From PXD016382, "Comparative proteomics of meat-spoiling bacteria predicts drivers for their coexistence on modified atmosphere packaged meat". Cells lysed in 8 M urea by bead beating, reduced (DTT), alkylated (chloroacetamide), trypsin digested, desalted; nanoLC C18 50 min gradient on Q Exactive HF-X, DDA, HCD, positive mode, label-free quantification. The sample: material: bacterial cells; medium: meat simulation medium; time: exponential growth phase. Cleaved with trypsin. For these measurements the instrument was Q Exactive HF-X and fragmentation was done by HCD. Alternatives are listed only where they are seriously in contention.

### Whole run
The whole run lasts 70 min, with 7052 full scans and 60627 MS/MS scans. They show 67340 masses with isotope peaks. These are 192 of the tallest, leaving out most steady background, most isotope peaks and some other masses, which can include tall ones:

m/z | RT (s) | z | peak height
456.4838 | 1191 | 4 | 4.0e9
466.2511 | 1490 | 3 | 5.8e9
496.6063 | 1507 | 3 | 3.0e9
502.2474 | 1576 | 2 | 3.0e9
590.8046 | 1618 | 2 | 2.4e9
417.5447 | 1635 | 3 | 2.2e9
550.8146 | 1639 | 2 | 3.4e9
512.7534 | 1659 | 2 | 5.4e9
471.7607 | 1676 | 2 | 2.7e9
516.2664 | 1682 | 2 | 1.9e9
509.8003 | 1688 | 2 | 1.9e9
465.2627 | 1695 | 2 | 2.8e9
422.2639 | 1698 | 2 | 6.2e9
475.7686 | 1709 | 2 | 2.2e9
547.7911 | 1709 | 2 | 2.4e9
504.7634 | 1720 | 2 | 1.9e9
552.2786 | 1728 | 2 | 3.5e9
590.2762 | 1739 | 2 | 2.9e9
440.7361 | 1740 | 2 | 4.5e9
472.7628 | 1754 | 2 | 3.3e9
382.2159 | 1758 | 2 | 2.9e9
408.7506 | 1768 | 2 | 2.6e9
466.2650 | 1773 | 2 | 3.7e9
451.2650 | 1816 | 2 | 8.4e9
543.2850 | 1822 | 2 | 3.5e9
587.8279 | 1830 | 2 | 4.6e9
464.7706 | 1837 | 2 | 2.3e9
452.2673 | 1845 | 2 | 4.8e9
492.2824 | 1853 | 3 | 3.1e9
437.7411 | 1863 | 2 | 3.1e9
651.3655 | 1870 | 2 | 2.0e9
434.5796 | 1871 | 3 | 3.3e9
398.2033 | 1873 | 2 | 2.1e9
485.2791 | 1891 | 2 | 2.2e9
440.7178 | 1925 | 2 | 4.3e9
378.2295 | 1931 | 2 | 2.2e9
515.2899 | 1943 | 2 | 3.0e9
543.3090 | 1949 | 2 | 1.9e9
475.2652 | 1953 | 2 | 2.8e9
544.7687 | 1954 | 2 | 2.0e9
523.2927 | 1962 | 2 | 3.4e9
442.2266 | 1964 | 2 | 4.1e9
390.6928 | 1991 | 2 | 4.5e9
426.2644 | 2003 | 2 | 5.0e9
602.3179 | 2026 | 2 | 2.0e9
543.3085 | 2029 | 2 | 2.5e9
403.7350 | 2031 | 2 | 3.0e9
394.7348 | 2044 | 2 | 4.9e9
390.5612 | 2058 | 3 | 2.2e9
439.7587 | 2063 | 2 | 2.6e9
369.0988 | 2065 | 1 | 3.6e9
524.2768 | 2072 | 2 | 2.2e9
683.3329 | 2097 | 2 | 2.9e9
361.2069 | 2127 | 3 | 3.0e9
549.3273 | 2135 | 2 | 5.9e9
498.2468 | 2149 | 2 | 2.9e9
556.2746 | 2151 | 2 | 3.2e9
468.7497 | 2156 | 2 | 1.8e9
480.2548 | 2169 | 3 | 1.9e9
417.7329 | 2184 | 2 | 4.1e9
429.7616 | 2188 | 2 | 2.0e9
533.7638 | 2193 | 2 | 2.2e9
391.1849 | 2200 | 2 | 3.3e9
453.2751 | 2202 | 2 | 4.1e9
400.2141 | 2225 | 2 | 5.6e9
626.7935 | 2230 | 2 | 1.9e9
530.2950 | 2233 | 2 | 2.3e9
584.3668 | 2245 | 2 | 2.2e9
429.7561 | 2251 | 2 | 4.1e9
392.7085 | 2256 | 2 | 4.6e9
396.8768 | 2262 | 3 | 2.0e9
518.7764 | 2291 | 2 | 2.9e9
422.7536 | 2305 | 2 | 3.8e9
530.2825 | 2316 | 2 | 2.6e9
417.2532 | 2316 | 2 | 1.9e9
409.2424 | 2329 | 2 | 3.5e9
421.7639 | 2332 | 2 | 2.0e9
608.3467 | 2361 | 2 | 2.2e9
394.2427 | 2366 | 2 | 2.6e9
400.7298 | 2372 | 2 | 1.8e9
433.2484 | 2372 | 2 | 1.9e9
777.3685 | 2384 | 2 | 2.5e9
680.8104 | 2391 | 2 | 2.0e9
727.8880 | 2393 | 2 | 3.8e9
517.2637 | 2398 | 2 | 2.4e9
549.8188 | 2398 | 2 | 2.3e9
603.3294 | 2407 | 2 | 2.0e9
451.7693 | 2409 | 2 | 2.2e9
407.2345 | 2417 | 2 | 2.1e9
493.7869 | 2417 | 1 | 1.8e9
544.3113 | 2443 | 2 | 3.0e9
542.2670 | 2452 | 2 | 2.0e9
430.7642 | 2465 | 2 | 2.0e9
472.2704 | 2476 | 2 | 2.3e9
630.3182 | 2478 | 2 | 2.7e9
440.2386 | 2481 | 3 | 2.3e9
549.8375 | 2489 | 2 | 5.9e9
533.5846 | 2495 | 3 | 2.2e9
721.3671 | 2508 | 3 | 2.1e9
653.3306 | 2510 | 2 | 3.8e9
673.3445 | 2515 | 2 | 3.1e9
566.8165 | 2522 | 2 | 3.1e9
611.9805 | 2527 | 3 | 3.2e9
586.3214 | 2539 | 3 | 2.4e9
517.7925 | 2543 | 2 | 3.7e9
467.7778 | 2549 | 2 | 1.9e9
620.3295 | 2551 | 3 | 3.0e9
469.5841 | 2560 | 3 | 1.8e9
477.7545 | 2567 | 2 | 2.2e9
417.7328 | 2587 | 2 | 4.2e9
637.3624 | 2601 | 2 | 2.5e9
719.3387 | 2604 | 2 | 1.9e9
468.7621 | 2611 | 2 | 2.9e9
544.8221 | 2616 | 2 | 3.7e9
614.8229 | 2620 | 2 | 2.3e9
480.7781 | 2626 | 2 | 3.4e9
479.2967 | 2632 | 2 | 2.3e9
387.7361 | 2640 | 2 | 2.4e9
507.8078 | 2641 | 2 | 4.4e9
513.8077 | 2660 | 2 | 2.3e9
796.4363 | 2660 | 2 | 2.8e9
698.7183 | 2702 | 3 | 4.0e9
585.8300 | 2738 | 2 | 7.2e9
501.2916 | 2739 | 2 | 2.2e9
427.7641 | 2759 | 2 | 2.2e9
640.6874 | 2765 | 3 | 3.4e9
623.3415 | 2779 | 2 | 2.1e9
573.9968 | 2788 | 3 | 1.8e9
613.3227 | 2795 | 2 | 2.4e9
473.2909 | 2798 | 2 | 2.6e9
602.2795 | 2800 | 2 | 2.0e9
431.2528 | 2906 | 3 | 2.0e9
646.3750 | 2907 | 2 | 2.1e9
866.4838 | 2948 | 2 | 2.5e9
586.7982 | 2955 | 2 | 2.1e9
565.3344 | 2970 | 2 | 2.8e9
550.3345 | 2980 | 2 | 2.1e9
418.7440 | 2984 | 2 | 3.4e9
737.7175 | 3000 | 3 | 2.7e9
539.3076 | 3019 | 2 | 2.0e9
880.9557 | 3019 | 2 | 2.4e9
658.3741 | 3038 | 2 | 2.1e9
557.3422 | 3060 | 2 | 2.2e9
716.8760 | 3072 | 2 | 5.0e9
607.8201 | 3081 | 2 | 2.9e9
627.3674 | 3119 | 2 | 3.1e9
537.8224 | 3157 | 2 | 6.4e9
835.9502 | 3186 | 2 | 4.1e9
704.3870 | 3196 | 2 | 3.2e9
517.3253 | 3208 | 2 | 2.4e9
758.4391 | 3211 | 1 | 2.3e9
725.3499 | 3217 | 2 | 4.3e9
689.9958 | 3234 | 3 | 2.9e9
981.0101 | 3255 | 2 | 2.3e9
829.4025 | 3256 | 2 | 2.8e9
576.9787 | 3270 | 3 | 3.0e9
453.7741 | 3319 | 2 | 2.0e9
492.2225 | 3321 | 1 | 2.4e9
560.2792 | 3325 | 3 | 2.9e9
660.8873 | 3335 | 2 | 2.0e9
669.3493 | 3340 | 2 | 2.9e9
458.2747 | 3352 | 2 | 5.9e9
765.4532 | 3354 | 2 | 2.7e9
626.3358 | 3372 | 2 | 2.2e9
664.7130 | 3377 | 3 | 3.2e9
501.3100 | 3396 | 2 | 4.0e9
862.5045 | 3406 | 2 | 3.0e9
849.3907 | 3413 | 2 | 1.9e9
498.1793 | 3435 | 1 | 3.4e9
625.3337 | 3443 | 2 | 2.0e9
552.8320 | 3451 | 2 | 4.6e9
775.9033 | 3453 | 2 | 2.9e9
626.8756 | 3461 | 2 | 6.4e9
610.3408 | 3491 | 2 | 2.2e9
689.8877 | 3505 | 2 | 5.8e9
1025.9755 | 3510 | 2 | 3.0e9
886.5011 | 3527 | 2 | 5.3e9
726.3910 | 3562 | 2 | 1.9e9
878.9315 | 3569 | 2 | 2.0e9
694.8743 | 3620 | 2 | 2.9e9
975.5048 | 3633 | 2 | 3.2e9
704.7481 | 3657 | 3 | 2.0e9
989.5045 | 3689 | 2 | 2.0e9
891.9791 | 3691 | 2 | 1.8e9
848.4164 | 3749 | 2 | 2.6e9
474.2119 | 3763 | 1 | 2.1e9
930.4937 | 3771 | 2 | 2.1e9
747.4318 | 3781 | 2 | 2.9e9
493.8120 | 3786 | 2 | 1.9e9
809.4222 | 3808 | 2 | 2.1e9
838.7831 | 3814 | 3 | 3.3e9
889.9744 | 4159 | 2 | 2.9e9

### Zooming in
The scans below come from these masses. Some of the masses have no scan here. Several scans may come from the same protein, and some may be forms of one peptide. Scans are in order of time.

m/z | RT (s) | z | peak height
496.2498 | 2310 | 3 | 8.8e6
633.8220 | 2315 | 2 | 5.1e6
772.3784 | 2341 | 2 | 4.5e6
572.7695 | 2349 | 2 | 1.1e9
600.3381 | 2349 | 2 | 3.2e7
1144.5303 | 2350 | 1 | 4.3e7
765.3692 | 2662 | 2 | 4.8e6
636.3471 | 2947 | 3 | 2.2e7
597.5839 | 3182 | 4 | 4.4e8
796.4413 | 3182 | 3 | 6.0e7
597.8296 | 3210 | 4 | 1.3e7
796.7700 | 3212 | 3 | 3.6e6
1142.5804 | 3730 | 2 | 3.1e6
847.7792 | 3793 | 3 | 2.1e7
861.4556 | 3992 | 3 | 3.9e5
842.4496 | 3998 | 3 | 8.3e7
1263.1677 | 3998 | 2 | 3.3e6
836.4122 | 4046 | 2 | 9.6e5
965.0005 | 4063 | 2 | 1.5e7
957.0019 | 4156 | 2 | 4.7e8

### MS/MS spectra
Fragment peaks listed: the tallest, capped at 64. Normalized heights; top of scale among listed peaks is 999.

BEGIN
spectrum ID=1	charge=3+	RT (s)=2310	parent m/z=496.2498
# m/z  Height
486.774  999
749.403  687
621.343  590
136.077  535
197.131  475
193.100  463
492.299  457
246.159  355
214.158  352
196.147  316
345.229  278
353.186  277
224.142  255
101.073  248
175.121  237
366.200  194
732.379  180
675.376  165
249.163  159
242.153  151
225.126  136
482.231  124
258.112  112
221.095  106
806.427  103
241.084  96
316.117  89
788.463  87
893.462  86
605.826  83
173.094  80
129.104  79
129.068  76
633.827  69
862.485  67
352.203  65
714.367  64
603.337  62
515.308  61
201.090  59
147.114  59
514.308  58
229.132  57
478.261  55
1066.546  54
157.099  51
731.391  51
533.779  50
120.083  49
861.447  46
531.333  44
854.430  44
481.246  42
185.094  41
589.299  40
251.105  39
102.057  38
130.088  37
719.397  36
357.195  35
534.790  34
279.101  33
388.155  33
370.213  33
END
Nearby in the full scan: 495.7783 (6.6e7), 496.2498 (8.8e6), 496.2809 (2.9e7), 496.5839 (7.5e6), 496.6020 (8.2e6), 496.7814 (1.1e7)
Peptide candidates:
* GYAEDYLGEKVDK	90%
Labelled peaks: imm E 102.057, y1-H2O 129.104, y1-NH3 130.088, imm Y 136.077, y1 147.114, a2 193.100, b2 221.095, y9(2+) 533.779, y10-H2O(2+) 589.299, y11(2+) 633.827, y6 675.376, y7 788.463, y9 1066.546
Probable second peptide in the scan: QLQEFVAR, charge 2, m/z 495.78; its peaks: y1 175.121, b2 242.153, y2 246.159, y3 345.229, b3 370.213, y4 492.299, y5 621.343, y6 749.403, y7 862.485

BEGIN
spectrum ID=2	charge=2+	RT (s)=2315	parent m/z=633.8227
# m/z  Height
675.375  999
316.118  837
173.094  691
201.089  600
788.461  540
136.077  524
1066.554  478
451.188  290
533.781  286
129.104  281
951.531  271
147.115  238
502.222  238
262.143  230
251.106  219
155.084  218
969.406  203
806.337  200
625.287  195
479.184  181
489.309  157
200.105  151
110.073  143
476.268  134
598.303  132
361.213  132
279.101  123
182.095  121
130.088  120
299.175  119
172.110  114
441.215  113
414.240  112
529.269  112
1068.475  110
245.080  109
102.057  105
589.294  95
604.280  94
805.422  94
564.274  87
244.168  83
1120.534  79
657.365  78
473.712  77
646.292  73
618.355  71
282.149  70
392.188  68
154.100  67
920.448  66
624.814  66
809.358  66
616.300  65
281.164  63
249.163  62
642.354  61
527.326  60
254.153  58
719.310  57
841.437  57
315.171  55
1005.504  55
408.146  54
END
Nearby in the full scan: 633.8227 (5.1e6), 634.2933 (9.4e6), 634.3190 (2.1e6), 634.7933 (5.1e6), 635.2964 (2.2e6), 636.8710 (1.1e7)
Relative to scan 1, this peptide measures about 220.10 Da lighter. The peaks in common include that scan's y1, y6, y7, y9 and y9(2+).
Peptide candidates:
* AEDYLGEKVDK	99%
Labelled peaks: imm E 102.057, y1-H2O 129.104, y1-NH3 130.088, imm Y 136.077, y1 147.115, a2 173.094, b2 201.089, internal ED 245.080, internal DY-CO 251.106, y2 262.143, internal DY 279.101, internal GEK 315.171, b3 316.118, y3 361.213, internal DYL 392.188, internal EDY 408.146, internal GEKV 414.240, a4 451.188, y8(2+) 476.268, b4 479.184, y4 489.309, y9(2+) 533.781, y10-H2O(2+) 589.294, y10(2+) 598.303, y5 618.355, precursor-H2O(2+) 624.814, y6-H2O 657.365, y6 675.375, y7 788.461, y8 951.531, b9 1005.504, y9 1066.554, b10 1120.534

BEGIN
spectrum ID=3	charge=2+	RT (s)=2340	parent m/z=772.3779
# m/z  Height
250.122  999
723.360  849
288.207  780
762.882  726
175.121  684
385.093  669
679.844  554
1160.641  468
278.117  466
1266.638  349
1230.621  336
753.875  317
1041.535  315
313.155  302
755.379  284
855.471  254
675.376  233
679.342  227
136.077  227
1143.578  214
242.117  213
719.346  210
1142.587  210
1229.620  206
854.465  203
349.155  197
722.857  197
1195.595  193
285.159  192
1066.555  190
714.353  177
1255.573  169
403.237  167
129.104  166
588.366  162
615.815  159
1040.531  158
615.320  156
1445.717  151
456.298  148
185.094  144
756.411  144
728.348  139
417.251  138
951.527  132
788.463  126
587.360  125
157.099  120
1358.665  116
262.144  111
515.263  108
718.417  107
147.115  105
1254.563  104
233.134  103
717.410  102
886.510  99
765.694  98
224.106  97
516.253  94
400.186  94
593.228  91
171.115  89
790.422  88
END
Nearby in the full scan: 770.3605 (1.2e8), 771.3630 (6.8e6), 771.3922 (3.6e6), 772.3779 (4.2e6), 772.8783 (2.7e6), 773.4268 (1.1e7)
Peptide candidates:
* [Carbamidomethyl]-GYAEDYLGEKVDK	50%
Labelled peaks: y1-H2O 129.104, imm Y 136.077, y1 147.115, a2 250.122, y2 262.144, b2 278.117, b3 349.155, b5 593.228, y6 675.376, y7 788.463, y8 951.527, y9 1066.555, y10 1195.595, y11 1266.638

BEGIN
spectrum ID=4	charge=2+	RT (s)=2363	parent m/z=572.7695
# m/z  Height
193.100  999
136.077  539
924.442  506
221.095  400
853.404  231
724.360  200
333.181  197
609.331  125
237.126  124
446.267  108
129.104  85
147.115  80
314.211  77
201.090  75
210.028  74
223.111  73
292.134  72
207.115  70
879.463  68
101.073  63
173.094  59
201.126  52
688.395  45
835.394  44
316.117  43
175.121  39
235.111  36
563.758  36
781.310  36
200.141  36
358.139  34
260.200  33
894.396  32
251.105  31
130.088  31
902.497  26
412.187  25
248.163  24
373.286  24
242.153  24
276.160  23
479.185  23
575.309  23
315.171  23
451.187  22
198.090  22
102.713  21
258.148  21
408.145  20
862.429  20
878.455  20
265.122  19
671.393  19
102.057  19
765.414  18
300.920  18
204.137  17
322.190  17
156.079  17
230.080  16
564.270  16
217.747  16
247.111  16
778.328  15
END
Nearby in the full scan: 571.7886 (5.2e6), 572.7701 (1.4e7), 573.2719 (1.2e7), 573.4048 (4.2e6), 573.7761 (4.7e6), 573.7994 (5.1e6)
Compared with scan 1, this peptide measures about 342.20 Da lighter. The peaks in common include scan 1's b2 and y1. Moved by the same mass: scan 1's y6 to 333.181 (y3 here), y7 to 446.267 (y4 here), y9 to 724.360 (y6 here).
Peptide candidates:
* GYAEDYLGEK	99%
Labelled peaks: imm E 102.057, y1-H2O 129.104, y1-NH3 130.088, imm Y 136.077, y1 147.115, internal AE-CO 173.094, a2 193.100, internal AE 201.090, internal YA-CO 207.115, b2 221.095, internal YA 235.111, y2-H2O 258.148, y2 276.160, b3 292.134, y3-H2O 315.171, internal AED 316.117, y3 333.181, internal EDY 408.145, y4 446.267, internal YAED 479.185, precursor-H2O(2+) 563.758, y5 609.331, y6 724.360, y7-H2O 835.394, y7 853.404, y8 924.442

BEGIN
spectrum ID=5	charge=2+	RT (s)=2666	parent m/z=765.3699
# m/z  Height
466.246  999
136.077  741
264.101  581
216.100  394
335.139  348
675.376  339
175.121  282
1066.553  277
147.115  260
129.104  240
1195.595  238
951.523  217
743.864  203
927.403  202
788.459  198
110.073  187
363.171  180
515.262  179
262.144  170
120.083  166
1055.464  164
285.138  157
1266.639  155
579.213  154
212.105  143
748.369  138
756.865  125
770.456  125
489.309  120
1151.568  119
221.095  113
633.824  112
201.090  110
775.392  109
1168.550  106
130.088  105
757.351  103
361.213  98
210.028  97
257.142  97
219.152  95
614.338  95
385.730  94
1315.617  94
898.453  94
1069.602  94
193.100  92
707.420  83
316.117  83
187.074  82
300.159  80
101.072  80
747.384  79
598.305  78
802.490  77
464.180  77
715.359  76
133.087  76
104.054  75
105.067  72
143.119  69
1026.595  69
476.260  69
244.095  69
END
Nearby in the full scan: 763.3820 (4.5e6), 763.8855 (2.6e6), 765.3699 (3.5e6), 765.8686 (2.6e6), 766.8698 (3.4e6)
Against scan 1, this peptide measures about 43.00 Da heavier. The peaks in common include scan 1's y1, y6, y7, y9 and y11(2+).
Peptide candidates:
* [Carbamyl]-GYAEDYLGEKVDK	85%
Labelled peaks: y1-H2O 129.104, y1-NH3 130.088, imm Y 136.077, y1 147.115, internal GE 187.074, internal AE 201.090, y2 262.144, b2 264.101, internal LGE 300.159, internal AED 316.117, b3 335.139, y3 361.213, y7-H2O(2+) 385.730, b4 464.180, y8(2+) 476.260, y4 489.309, b5 579.213, y10(2+) 598.305, y11(2+) 633.824, y6 675.376, y12(2+) 715.359, precursor-NH3(2+) 756.865, y7-H2O 770.456, y7 788.459, y8 951.523, y9 1066.553, y10 1195.595, y11 1266.639

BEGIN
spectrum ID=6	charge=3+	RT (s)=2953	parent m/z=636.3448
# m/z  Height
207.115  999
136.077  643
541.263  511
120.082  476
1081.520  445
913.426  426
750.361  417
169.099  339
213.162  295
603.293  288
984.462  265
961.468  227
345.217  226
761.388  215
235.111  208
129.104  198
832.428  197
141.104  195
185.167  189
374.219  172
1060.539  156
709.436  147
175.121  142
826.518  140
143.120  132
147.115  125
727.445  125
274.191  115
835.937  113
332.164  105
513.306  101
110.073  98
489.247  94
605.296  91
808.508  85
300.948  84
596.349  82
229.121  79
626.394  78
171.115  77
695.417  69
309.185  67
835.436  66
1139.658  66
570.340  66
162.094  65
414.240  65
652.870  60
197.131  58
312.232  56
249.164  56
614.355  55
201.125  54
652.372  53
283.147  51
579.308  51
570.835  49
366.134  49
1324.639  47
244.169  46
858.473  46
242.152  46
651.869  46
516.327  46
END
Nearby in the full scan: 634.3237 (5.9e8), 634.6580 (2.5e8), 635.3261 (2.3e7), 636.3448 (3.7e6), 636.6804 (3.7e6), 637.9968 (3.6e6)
Peptide candidates:
* VDKAVITVPAYFNDAQR	99%
Labelled peaks: imm F 120.082, imm Y 136.077, internal PA-CO 141.104, internal AV-CO 143.120, internal PA 169.099, internal AV 171.115, y1 175.121, internal VP 197.131, internal TV 201.125, internal AY-CO 207.115, internal AY 235.111, internal PAY 332.164, y3 374.219, b4 414.240, y4 489.247, b5 513.306, y9(2+) 541.263, y5 603.293, b6 626.394, b12(2+) 652.870, b7-H2O 709.436, b7 727.445, y6 750.361, b8-H2O 808.508, b8 826.518, y7 913.426, y8 984.462, y9 1081.520, b11-H2O 1139.658
Probable second peptide in the scan: VLVEAGVSEDVR, charge 2, m/z 636.85; its peaks: b2 213.162, y2 274.191, b3 312.232, y5 605.296, y7 761.388, y8 832.428, y9 961.468, y10 1060.539

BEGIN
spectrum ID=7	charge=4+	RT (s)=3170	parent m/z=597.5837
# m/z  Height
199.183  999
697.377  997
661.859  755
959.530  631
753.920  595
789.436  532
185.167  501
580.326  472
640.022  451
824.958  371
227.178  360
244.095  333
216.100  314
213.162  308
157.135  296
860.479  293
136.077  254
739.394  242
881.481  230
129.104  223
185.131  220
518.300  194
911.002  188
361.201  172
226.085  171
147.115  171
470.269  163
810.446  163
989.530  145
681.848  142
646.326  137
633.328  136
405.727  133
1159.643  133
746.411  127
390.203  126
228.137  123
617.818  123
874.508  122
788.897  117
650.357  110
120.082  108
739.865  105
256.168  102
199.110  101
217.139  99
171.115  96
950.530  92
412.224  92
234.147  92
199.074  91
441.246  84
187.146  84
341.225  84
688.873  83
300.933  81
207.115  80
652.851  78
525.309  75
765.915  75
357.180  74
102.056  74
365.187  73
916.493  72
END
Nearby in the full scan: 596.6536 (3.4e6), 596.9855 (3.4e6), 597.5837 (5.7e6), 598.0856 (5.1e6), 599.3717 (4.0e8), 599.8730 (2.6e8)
Peptide candidates:
* IINEPTAAALAYGLDKLDKNEK	99%
Labelled peaks: imm E 102.056, y1-H2O 129.104, imm Y 136.077, y1 147.115, internal AL-CO 157.135, internal GL 171.115, internal AL 185.131, internal PT 199.110, a2 199.183, internal NE-CO 216.100, internal NE-H2O 226.085, b2 227.178, internal IN 228.137, internal NE 244.095, internal AAL 256.168, b3 341.225, internal INE 357.180, y3 390.203, internal PTAAA 412.224, b4 470.269, y4 518.300, internal PTAAAL 525.309, y10(2+) 580.326, y5 633.328, y18(3+) 640.022, b6-H2O 650.357, y11-H2O(2+) 652.851, y11(2+) 661.859, y12(2+) 697.377, y6 746.411, y13(2+) 753.920, y14(2+) 789.436, b8 810.446, y15(2+) 824.958, y16(2+) 860.479, y7 874.508, b9 881.481, y17(2+) 911.002, y18-H2O(2+) 950.530, y18(2+) 959.530, y8 989.530, y10 1159.643

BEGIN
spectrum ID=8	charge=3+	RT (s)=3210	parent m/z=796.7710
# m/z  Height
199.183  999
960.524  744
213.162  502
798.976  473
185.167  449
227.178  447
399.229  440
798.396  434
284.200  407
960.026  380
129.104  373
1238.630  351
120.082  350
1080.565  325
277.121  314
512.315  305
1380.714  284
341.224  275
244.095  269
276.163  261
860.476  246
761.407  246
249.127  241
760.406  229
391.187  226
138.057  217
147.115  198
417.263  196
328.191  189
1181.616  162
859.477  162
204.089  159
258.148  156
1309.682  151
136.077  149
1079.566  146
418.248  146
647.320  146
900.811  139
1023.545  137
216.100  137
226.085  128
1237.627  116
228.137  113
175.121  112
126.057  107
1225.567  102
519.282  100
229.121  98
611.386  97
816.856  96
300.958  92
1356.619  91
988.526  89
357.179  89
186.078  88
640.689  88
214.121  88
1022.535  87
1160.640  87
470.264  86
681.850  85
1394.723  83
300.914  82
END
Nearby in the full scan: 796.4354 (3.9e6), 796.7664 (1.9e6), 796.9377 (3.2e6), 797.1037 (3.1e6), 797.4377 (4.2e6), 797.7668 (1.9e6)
Against scan 7, this peptide measures about 0.99 Da heavier. Recurring here: that scan's b2, b3, b4 and y1. Moved by the same mass, divided by the ion's charge: that scan's y3 to 391.187, y4 to 519.282, y10 to 1160.640, y18(2+) to 960.026.
Peptide candidates:
* IINEPTAAALAYGLDKLDKN[Deamidated]EK	90%
Labelled peaks: y1-H2O 129.104, imm Y 136.077, y1 147.115, a2 199.183, internal AAA 214.121, b2 227.178, y2-H2O 258.148, y2 276.163, b3 341.224, internal INE 357.179, y3 391.187, b4 470.264, y4 519.282, y18(2+) 960.026, y18(2+) M+1 960.524, y10 1160.640, y12 1394.723

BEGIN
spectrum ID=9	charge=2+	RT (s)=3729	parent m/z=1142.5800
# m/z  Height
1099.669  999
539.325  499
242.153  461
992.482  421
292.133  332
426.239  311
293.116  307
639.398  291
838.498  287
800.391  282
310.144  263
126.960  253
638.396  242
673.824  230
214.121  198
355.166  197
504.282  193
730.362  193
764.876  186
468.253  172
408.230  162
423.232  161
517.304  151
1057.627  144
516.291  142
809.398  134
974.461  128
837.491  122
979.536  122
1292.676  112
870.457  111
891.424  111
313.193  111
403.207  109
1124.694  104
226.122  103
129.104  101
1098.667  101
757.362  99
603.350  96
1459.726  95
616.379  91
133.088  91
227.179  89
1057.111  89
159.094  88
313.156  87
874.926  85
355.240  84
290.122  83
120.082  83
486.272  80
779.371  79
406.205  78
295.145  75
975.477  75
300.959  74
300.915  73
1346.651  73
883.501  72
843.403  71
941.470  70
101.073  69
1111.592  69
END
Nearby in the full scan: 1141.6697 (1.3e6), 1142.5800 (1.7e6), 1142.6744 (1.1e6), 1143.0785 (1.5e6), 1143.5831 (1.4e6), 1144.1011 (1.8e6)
Peptide candidates:
* VNVDGKDYTPQEISAMILQY	99%
Labelled peaks: imm Q 101.073, b2 214.121, internal SAM 290.122, y2-H2O 292.133, y2-NH3 293.116, y2 310.144, b3 313.193, internal PQE 355.166, internal ILQ 355.240, internal ISAM 403.207, y3-NH3 406.205, y3 423.232, internal PQEI 468.253, b12(2+) 673.824, b13(2+) 730.362, b14-H2O(2+) 764.876, b15-H2O(2+) 800.391, b15(2+) 809.398, b16(2+) 874.926, b8 891.424, b9-H2O 974.461, b9 992.482, y11 1292.676, b12 1346.651, b13 1459.726

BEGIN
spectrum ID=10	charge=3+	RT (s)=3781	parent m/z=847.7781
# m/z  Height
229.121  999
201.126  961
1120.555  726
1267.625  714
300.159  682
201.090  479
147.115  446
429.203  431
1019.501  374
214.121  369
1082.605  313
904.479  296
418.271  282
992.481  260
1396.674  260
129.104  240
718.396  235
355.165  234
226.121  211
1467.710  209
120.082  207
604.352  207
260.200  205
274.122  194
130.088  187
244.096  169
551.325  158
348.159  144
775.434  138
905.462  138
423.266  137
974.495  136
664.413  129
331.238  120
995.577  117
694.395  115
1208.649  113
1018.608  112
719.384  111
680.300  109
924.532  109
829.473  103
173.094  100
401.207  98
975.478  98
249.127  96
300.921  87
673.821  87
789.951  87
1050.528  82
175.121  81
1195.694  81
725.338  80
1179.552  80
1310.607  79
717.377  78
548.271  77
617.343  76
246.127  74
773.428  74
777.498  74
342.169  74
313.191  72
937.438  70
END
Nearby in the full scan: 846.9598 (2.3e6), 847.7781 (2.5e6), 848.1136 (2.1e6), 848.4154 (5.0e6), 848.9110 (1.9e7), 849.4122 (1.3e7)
Compared with scan 9, the neutral mass is about 257.17 Da heavier. Shared peaks include that scan's b2, b3, b9 and b12(2+).
Peptide candidates:
* VNVDGKDYTPQEISAM[Oxidation]ILQYIK	99%
Labelled peaks: y1-H2O 129.104, y1-NH3 130.088, y1 147.115, b2 214.121, y2 260.200, b3 313.191, internal PQE 355.165, internal EISA 401.207, y3 423.266, y4 551.325, y5 664.413, b12(2+) 673.821, y13(2+) 775.434, y6 777.498, y7 924.532, b9 992.481, y8 995.577, y9-CH4SO 1018.608, y9 1082.605, y10 1195.694
Probable second peptide in the scan: DIAEFTDWNWSALK, charge 2, m/z 848.41; its peaks: b2 229.121, b3 300.159, y3 331.238, y4 418.271, b4 429.203, y5 604.352, y6 718.396, y7 904.479, y9 1120.555, y10 1267.625, y11 1396.674, y12 1467.710

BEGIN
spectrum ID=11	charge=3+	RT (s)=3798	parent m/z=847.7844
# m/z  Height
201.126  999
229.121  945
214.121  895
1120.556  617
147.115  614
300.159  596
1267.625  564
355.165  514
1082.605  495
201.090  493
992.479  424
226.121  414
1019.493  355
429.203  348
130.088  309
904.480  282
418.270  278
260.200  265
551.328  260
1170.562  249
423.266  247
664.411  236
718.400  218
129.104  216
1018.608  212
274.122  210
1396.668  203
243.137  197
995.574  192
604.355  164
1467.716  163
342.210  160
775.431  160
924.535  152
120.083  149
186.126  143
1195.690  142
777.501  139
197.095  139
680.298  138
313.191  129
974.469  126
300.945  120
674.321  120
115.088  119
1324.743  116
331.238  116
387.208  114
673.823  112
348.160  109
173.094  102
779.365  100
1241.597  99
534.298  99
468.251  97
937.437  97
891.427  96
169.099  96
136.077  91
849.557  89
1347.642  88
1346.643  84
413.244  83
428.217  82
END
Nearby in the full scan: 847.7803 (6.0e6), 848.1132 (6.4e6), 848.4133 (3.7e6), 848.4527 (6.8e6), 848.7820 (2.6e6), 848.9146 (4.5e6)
The same precursor as scan 10 and at about the same time. Recurring here: that scan's y4, y5, y6, y7, y8, y9, y10 and y13(2+).
Peptide candidates:
* VNVDGKDYTPQEISAM[Oxidation]ILQYIK	90%
Labelled peaks: y1-H2O 129.104, y1-NH3 130.088, imm Y 136.077, y1 147.115, a2 186.126, b2-NH3 197.095, b2 214.121, y2 260.200, b3 313.191, internal PQE 355.165, y3 423.266, b4 428.217, internal PQEI 468.251, y4-NH3 534.298, y4 551.328, y5 664.411, b12(2+) 673.823, b12(2+) M+1 674.321, y13(2+) 775.431, y6 777.501, b8 891.427, y7 924.535, b9-H2O 974.469, b9 992.479, y8 995.574, y9-CH4SO 1018.608, y9 1082.605, y10 1195.690, y11 1324.743, b12 1346.643, b12 M+1 1347.642
Probable second peptide in the scan: DIAEFTDWNWSALK, charge 2, m/z 848.41; its peaks: b2 229.121, b3 300.159, y3 331.238, y4 418.270, b4 429.203, y5 604.355, y6 718.400, y7 904.480, y9 1120.556, y10 1267.625, y11 1396.668, y12 1467.716

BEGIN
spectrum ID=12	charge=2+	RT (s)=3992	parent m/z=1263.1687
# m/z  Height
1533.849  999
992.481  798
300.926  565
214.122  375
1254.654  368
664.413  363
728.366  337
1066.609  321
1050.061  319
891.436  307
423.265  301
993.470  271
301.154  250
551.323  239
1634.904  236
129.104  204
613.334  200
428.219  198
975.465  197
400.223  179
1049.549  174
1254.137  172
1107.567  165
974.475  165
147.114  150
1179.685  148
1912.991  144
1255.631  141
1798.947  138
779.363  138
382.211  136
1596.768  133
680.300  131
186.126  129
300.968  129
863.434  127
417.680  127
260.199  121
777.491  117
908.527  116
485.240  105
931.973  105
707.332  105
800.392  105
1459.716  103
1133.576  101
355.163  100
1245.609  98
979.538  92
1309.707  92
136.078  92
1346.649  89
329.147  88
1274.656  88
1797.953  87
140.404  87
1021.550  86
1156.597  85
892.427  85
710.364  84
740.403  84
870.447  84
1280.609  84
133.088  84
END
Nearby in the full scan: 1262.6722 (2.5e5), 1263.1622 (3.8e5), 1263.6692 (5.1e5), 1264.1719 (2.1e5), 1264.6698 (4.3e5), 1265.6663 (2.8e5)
Against scan 10, this peptide measures about 15.99 Da lighter. Shared peaks include that scan's b2, b9, y1, y2, y3, y4, y5 and y6. Moved by the same mass: scan 10's y7 to 908.527, y9 to 1066.609, y10 to 1179.685.
Peptide candidates:
* VNVDGKDYTPQEISAMILQYIK	99%
Labelled peaks: y1-H2O 129.104, imm Y 136.078, y1 147.114, a2 186.126, b2 214.122, y2 260.199, internal DGK 301.154, internal NVD 329.147, internal PQE 355.163, a4 400.223, y3 423.265, b4 428.219, b5 485.240, y4 551.323, b6 613.334, y5 664.413, b7-H2O 710.364, b7 728.366, y6 777.491, b15-H2O(2+) 800.392, a8 863.434, b8 891.436, y7 908.527, b9-H2O 974.475, b9-NH3 975.465, b9 992.481, y18(2+) 1049.549, y9 1066.609, b20(2+) 1133.576, y20(2+) 1156.597, y10 1179.685, precursor-H2O(2+) 1254.137, precursor-NH3(2+) 1254.654, b12 1346.649, b13 1459.716, y13 1533.849, y14 1634.904, y15 1797.953, y15 M+1 1798.947, y16 1912.991

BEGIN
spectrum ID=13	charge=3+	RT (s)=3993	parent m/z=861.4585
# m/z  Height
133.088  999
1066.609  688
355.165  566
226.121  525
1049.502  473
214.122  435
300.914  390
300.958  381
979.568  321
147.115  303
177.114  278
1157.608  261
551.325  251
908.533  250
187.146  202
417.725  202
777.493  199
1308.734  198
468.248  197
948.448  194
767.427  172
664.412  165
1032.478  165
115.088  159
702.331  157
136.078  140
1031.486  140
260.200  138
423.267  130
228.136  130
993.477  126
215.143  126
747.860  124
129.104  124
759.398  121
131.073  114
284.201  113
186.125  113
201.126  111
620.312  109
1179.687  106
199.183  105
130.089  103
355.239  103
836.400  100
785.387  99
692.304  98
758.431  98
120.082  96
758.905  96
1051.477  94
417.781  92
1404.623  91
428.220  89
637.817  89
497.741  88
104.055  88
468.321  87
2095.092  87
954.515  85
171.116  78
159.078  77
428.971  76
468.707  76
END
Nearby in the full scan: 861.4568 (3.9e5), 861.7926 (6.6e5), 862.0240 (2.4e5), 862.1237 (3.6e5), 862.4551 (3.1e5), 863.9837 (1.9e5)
Compared with scan 12, this peptide measures about 57.03 Da heavier. Recurring here: that scan's y2, y3, y4, y5, y6, y7, y9 and y10. Shifted by that mass: scan 12's b7 to 785.387, b8 to 948.448, b9 to 1049.502.
Peptide candidates:
* VNVDGK[Carbamidomethyl]DYTPQEISAMILQYIK	50%
* VNVDGKD[Carbamidomethyl]YTPQEISAMILQYIK	20%
Labelled peaks, taking the likeliest candidate: imm M 104.055, y1-H2O 129.104, y1-NH3 130.089, imm Y 136.078, y1 147.115, internal SA 159.078, a2 186.125, internal IS 201.126, b2 214.122, internal PQ 226.121, y2 260.200, internal PQE 355.165, internal ILQ 355.239, y3 423.267, b4 428.220, internal PQEI 468.248, y4 551.325, b11(2+) 637.817, y5 664.412, b12(2+) 702.331, y13-H2O(2+) 758.431, y13-NH3(2+) 758.905, y13(2+) 767.427, y6 777.493, b7 785.387, y7 908.533, b8 948.448, y8 979.568, b9-H2O 1031.486, b9-NH3 1032.478, b9 1049.502, y9 1066.609, y10 1179.687, y11 1308.734

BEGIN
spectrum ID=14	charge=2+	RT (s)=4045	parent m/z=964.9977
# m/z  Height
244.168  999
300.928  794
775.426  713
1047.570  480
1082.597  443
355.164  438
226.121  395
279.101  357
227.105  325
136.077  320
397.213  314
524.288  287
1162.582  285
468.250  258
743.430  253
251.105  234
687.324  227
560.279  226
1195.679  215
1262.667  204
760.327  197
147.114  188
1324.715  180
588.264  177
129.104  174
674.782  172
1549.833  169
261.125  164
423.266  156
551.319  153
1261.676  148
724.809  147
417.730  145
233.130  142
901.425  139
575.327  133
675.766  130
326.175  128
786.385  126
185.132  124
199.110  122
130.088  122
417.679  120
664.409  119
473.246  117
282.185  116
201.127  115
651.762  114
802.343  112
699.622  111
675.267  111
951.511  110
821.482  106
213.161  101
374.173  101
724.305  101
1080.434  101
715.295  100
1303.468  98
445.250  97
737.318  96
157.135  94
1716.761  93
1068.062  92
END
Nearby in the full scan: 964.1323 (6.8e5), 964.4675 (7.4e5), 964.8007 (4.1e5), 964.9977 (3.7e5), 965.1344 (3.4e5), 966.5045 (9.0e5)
Relative to scan 10, this peptide measures about 612.33 Da lighter. Shared peaks include scan 10's y1, y3, y4, y5, y9, y10 and y13(2+).
Peptide candidates:
* DYTPQEISAM[Oxidation]ILQYIK	99%
Labelled peaks: y1-H2O 129.104, y1-NH3 130.088, imm Y 136.077, y1 147.114, a2 251.105, b2 279.101, internal PQE 355.164, y3 423.266, internal AM[Oxidation]IL 445.250, internal PQEI 468.250, y4 551.319, y5 664.409, y13(2+) 775.426, y9 1082.597, y10 1195.679, y11 1324.715, y13 1549.833

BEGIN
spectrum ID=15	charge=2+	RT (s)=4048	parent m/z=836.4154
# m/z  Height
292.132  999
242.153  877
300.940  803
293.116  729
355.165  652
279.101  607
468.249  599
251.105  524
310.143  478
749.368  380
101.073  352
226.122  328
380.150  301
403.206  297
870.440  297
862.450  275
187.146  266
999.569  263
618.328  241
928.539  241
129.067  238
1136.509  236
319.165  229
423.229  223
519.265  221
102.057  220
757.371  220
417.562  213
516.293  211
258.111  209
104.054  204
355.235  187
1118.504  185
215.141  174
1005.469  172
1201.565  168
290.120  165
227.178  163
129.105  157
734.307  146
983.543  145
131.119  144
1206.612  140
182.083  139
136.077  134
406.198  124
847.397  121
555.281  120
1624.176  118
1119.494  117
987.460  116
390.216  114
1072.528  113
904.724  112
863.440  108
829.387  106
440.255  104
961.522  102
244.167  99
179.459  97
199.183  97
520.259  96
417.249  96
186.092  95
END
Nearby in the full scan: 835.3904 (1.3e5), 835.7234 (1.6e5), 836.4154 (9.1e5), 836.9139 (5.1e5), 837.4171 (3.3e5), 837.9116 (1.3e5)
Compared with scan 9, this peptide measures about 612.33 Da lighter. Shared peaks include scan 9's y2 and y3. Shifted by that mass: scan 9's b8 to 279.101 (b2 here), b9 to 380.150 (b3 here), b12 to 734.307 (b6 here), b13 to 847.397 (b7 here).
Peptide candidates:
* DYTPQEISAMILQY	99%
Labelled peaks: imm Q 101.073, imm E 102.057, imm M 104.054, imm Y 136.077, y1 182.083, a2 251.105, b2 279.101, internal SAM 290.120, y2-H2O 292.132, y2-NH3 293.116, y2 310.143, internal PQE 355.165, b3 380.150, internal ISAM 403.206, y3-NH3 406.198, y3 423.229, internal PQEI 468.249, internal PQEIS 555.281, b6 734.307, b7-H2O 829.387, b7 847.397, b9-H2O 987.460, b9 1005.469, b10-H2O 1118.504, b10 1136.509

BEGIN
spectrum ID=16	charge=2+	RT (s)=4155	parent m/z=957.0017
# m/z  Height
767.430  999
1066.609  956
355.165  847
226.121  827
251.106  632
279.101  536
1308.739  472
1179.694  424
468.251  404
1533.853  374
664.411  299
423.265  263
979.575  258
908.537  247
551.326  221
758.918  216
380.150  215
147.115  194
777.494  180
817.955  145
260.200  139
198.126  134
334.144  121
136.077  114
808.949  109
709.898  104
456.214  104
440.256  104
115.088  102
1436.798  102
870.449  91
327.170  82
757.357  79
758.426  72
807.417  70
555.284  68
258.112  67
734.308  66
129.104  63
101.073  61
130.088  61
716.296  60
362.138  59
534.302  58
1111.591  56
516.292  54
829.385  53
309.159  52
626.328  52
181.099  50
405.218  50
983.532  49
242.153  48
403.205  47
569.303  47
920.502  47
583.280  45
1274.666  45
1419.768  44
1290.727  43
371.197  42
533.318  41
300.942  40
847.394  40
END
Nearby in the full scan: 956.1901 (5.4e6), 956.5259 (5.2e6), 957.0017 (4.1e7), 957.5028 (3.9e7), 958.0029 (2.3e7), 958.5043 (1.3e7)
Against scan 14, this peptide measures about 15.99 Da lighter. The peaks in common include that scan's b2, y1, y3, y4 and y5. Shifted by that mass, divided by the ion's charge: scan 14's y9 to 1066.609, y10 to 1179.694, y11 to 1308.739, y13 to 1533.853, y13(2+) to 767.430.
Peptide candidates:
* DYTPQEISAMILQYIK	99%
Labelled peaks: imm Q 101.073, y1-H2O 129.104, y1-NH3 130.088, imm Y 136.077, y1 147.115, internal PQ-CO 198.126, internal PQ 226.121, internal LQ 242.153, a2 251.106, internal QE 258.112, y2 260.200, b2 279.101, internal TPQ-H2O 309.159, internal TPQ 327.170, internal PQE 355.165, b3-H2O 362.138, internal QEI 371.197, b3 380.150, internal ISAM 403.205, internal LQY 405.218, y3 423.265, internal TPQE 456.214, internal PQEI 468.251, y4-H2O 533.318, y4-NH3 534.302, y4 551.326, internal PQEIS 555.284, y5 664.411, y12-H2O(2+) 709.898, b6-H2O 716.296, b6 734.308, y13-H2O(2+) 758.426, y13-NH3(2+) 758.918, y13(2+) 767.430, y6 777.494, y14-H2O(2+) 808.949, y14(2+) 817.955, b7-H2O 829.385, b7 847.394, y7 908.537, y8 979.575, y9 1066.609, y10 1179.694, y11-H2O 1290.727, y11 1308.739, y12-NH3 1419.768, y12 1436.798, y13 1533.853

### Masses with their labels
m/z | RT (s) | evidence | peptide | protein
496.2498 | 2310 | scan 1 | GYAEDYLGEKVDK | dnaK
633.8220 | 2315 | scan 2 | AEDYLGEKVDK | dnaK
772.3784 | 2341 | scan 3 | [Carbamidomethyl]-GYAEDYLGEKVDK (only a guess) | dnaK, if the peptide is right
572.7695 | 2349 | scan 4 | GYAEDYLGEK | dnaK
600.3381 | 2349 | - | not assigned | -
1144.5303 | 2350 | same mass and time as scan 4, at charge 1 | GYAEDYLGEK | dnaK
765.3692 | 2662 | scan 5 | [Carbamyl]-GYAEDYLGEKVDK | dnaK
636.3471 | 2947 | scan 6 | VDKAVITVPAYFNDAQR | dnaK
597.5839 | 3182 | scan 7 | IINEPTAAALAYGLDKLDKNEK | dnaK
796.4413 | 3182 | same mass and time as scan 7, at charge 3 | IINEPTAAALAYGLDKLDKNEK | dnaK
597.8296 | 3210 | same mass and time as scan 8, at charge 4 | IINEPTAAALAYGLDKLDKN[Deamidated]EK | dnaK
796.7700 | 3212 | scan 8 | IINEPTAAALAYGLDKLDKN[Deamidated]EK | dnaK
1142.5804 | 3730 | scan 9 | VNVDGKDYTPQEISAMILQY | dnaK
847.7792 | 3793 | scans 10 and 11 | VNVDGKDYTPQEISAM[Oxidation]ILQYIK | dnaK
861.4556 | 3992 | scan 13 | VNVDGK[Carbamidomethyl]DYTPQEISAMILQYIK (uncertain) | dnaK, if the peptide is right
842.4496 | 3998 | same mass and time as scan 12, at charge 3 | VNVDGKDYTPQEISAMILQYIK | dnaK
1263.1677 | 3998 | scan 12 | VNVDGKDYTPQEISAMILQYIK | dnaK
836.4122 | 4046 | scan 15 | DYTPQEISAMILQY | dnaK
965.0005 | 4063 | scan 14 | DYTPQEISAM[Oxidation]ILQYIK | dnaK
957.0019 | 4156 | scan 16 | DYTPQEISAMILQYIK | dnaK

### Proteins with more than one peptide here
- Scans 1, 2, 4, 5, 6, 7, 8, 9, 10, 11, 12, 14, 15 and 16: 9 peptides of Chaperone protein DnaK (dnaK, A0AB35FWL2). These scans cover residues 78-126 and 143-164 of its 614 residues. Scans 3 and 13 may belong here too.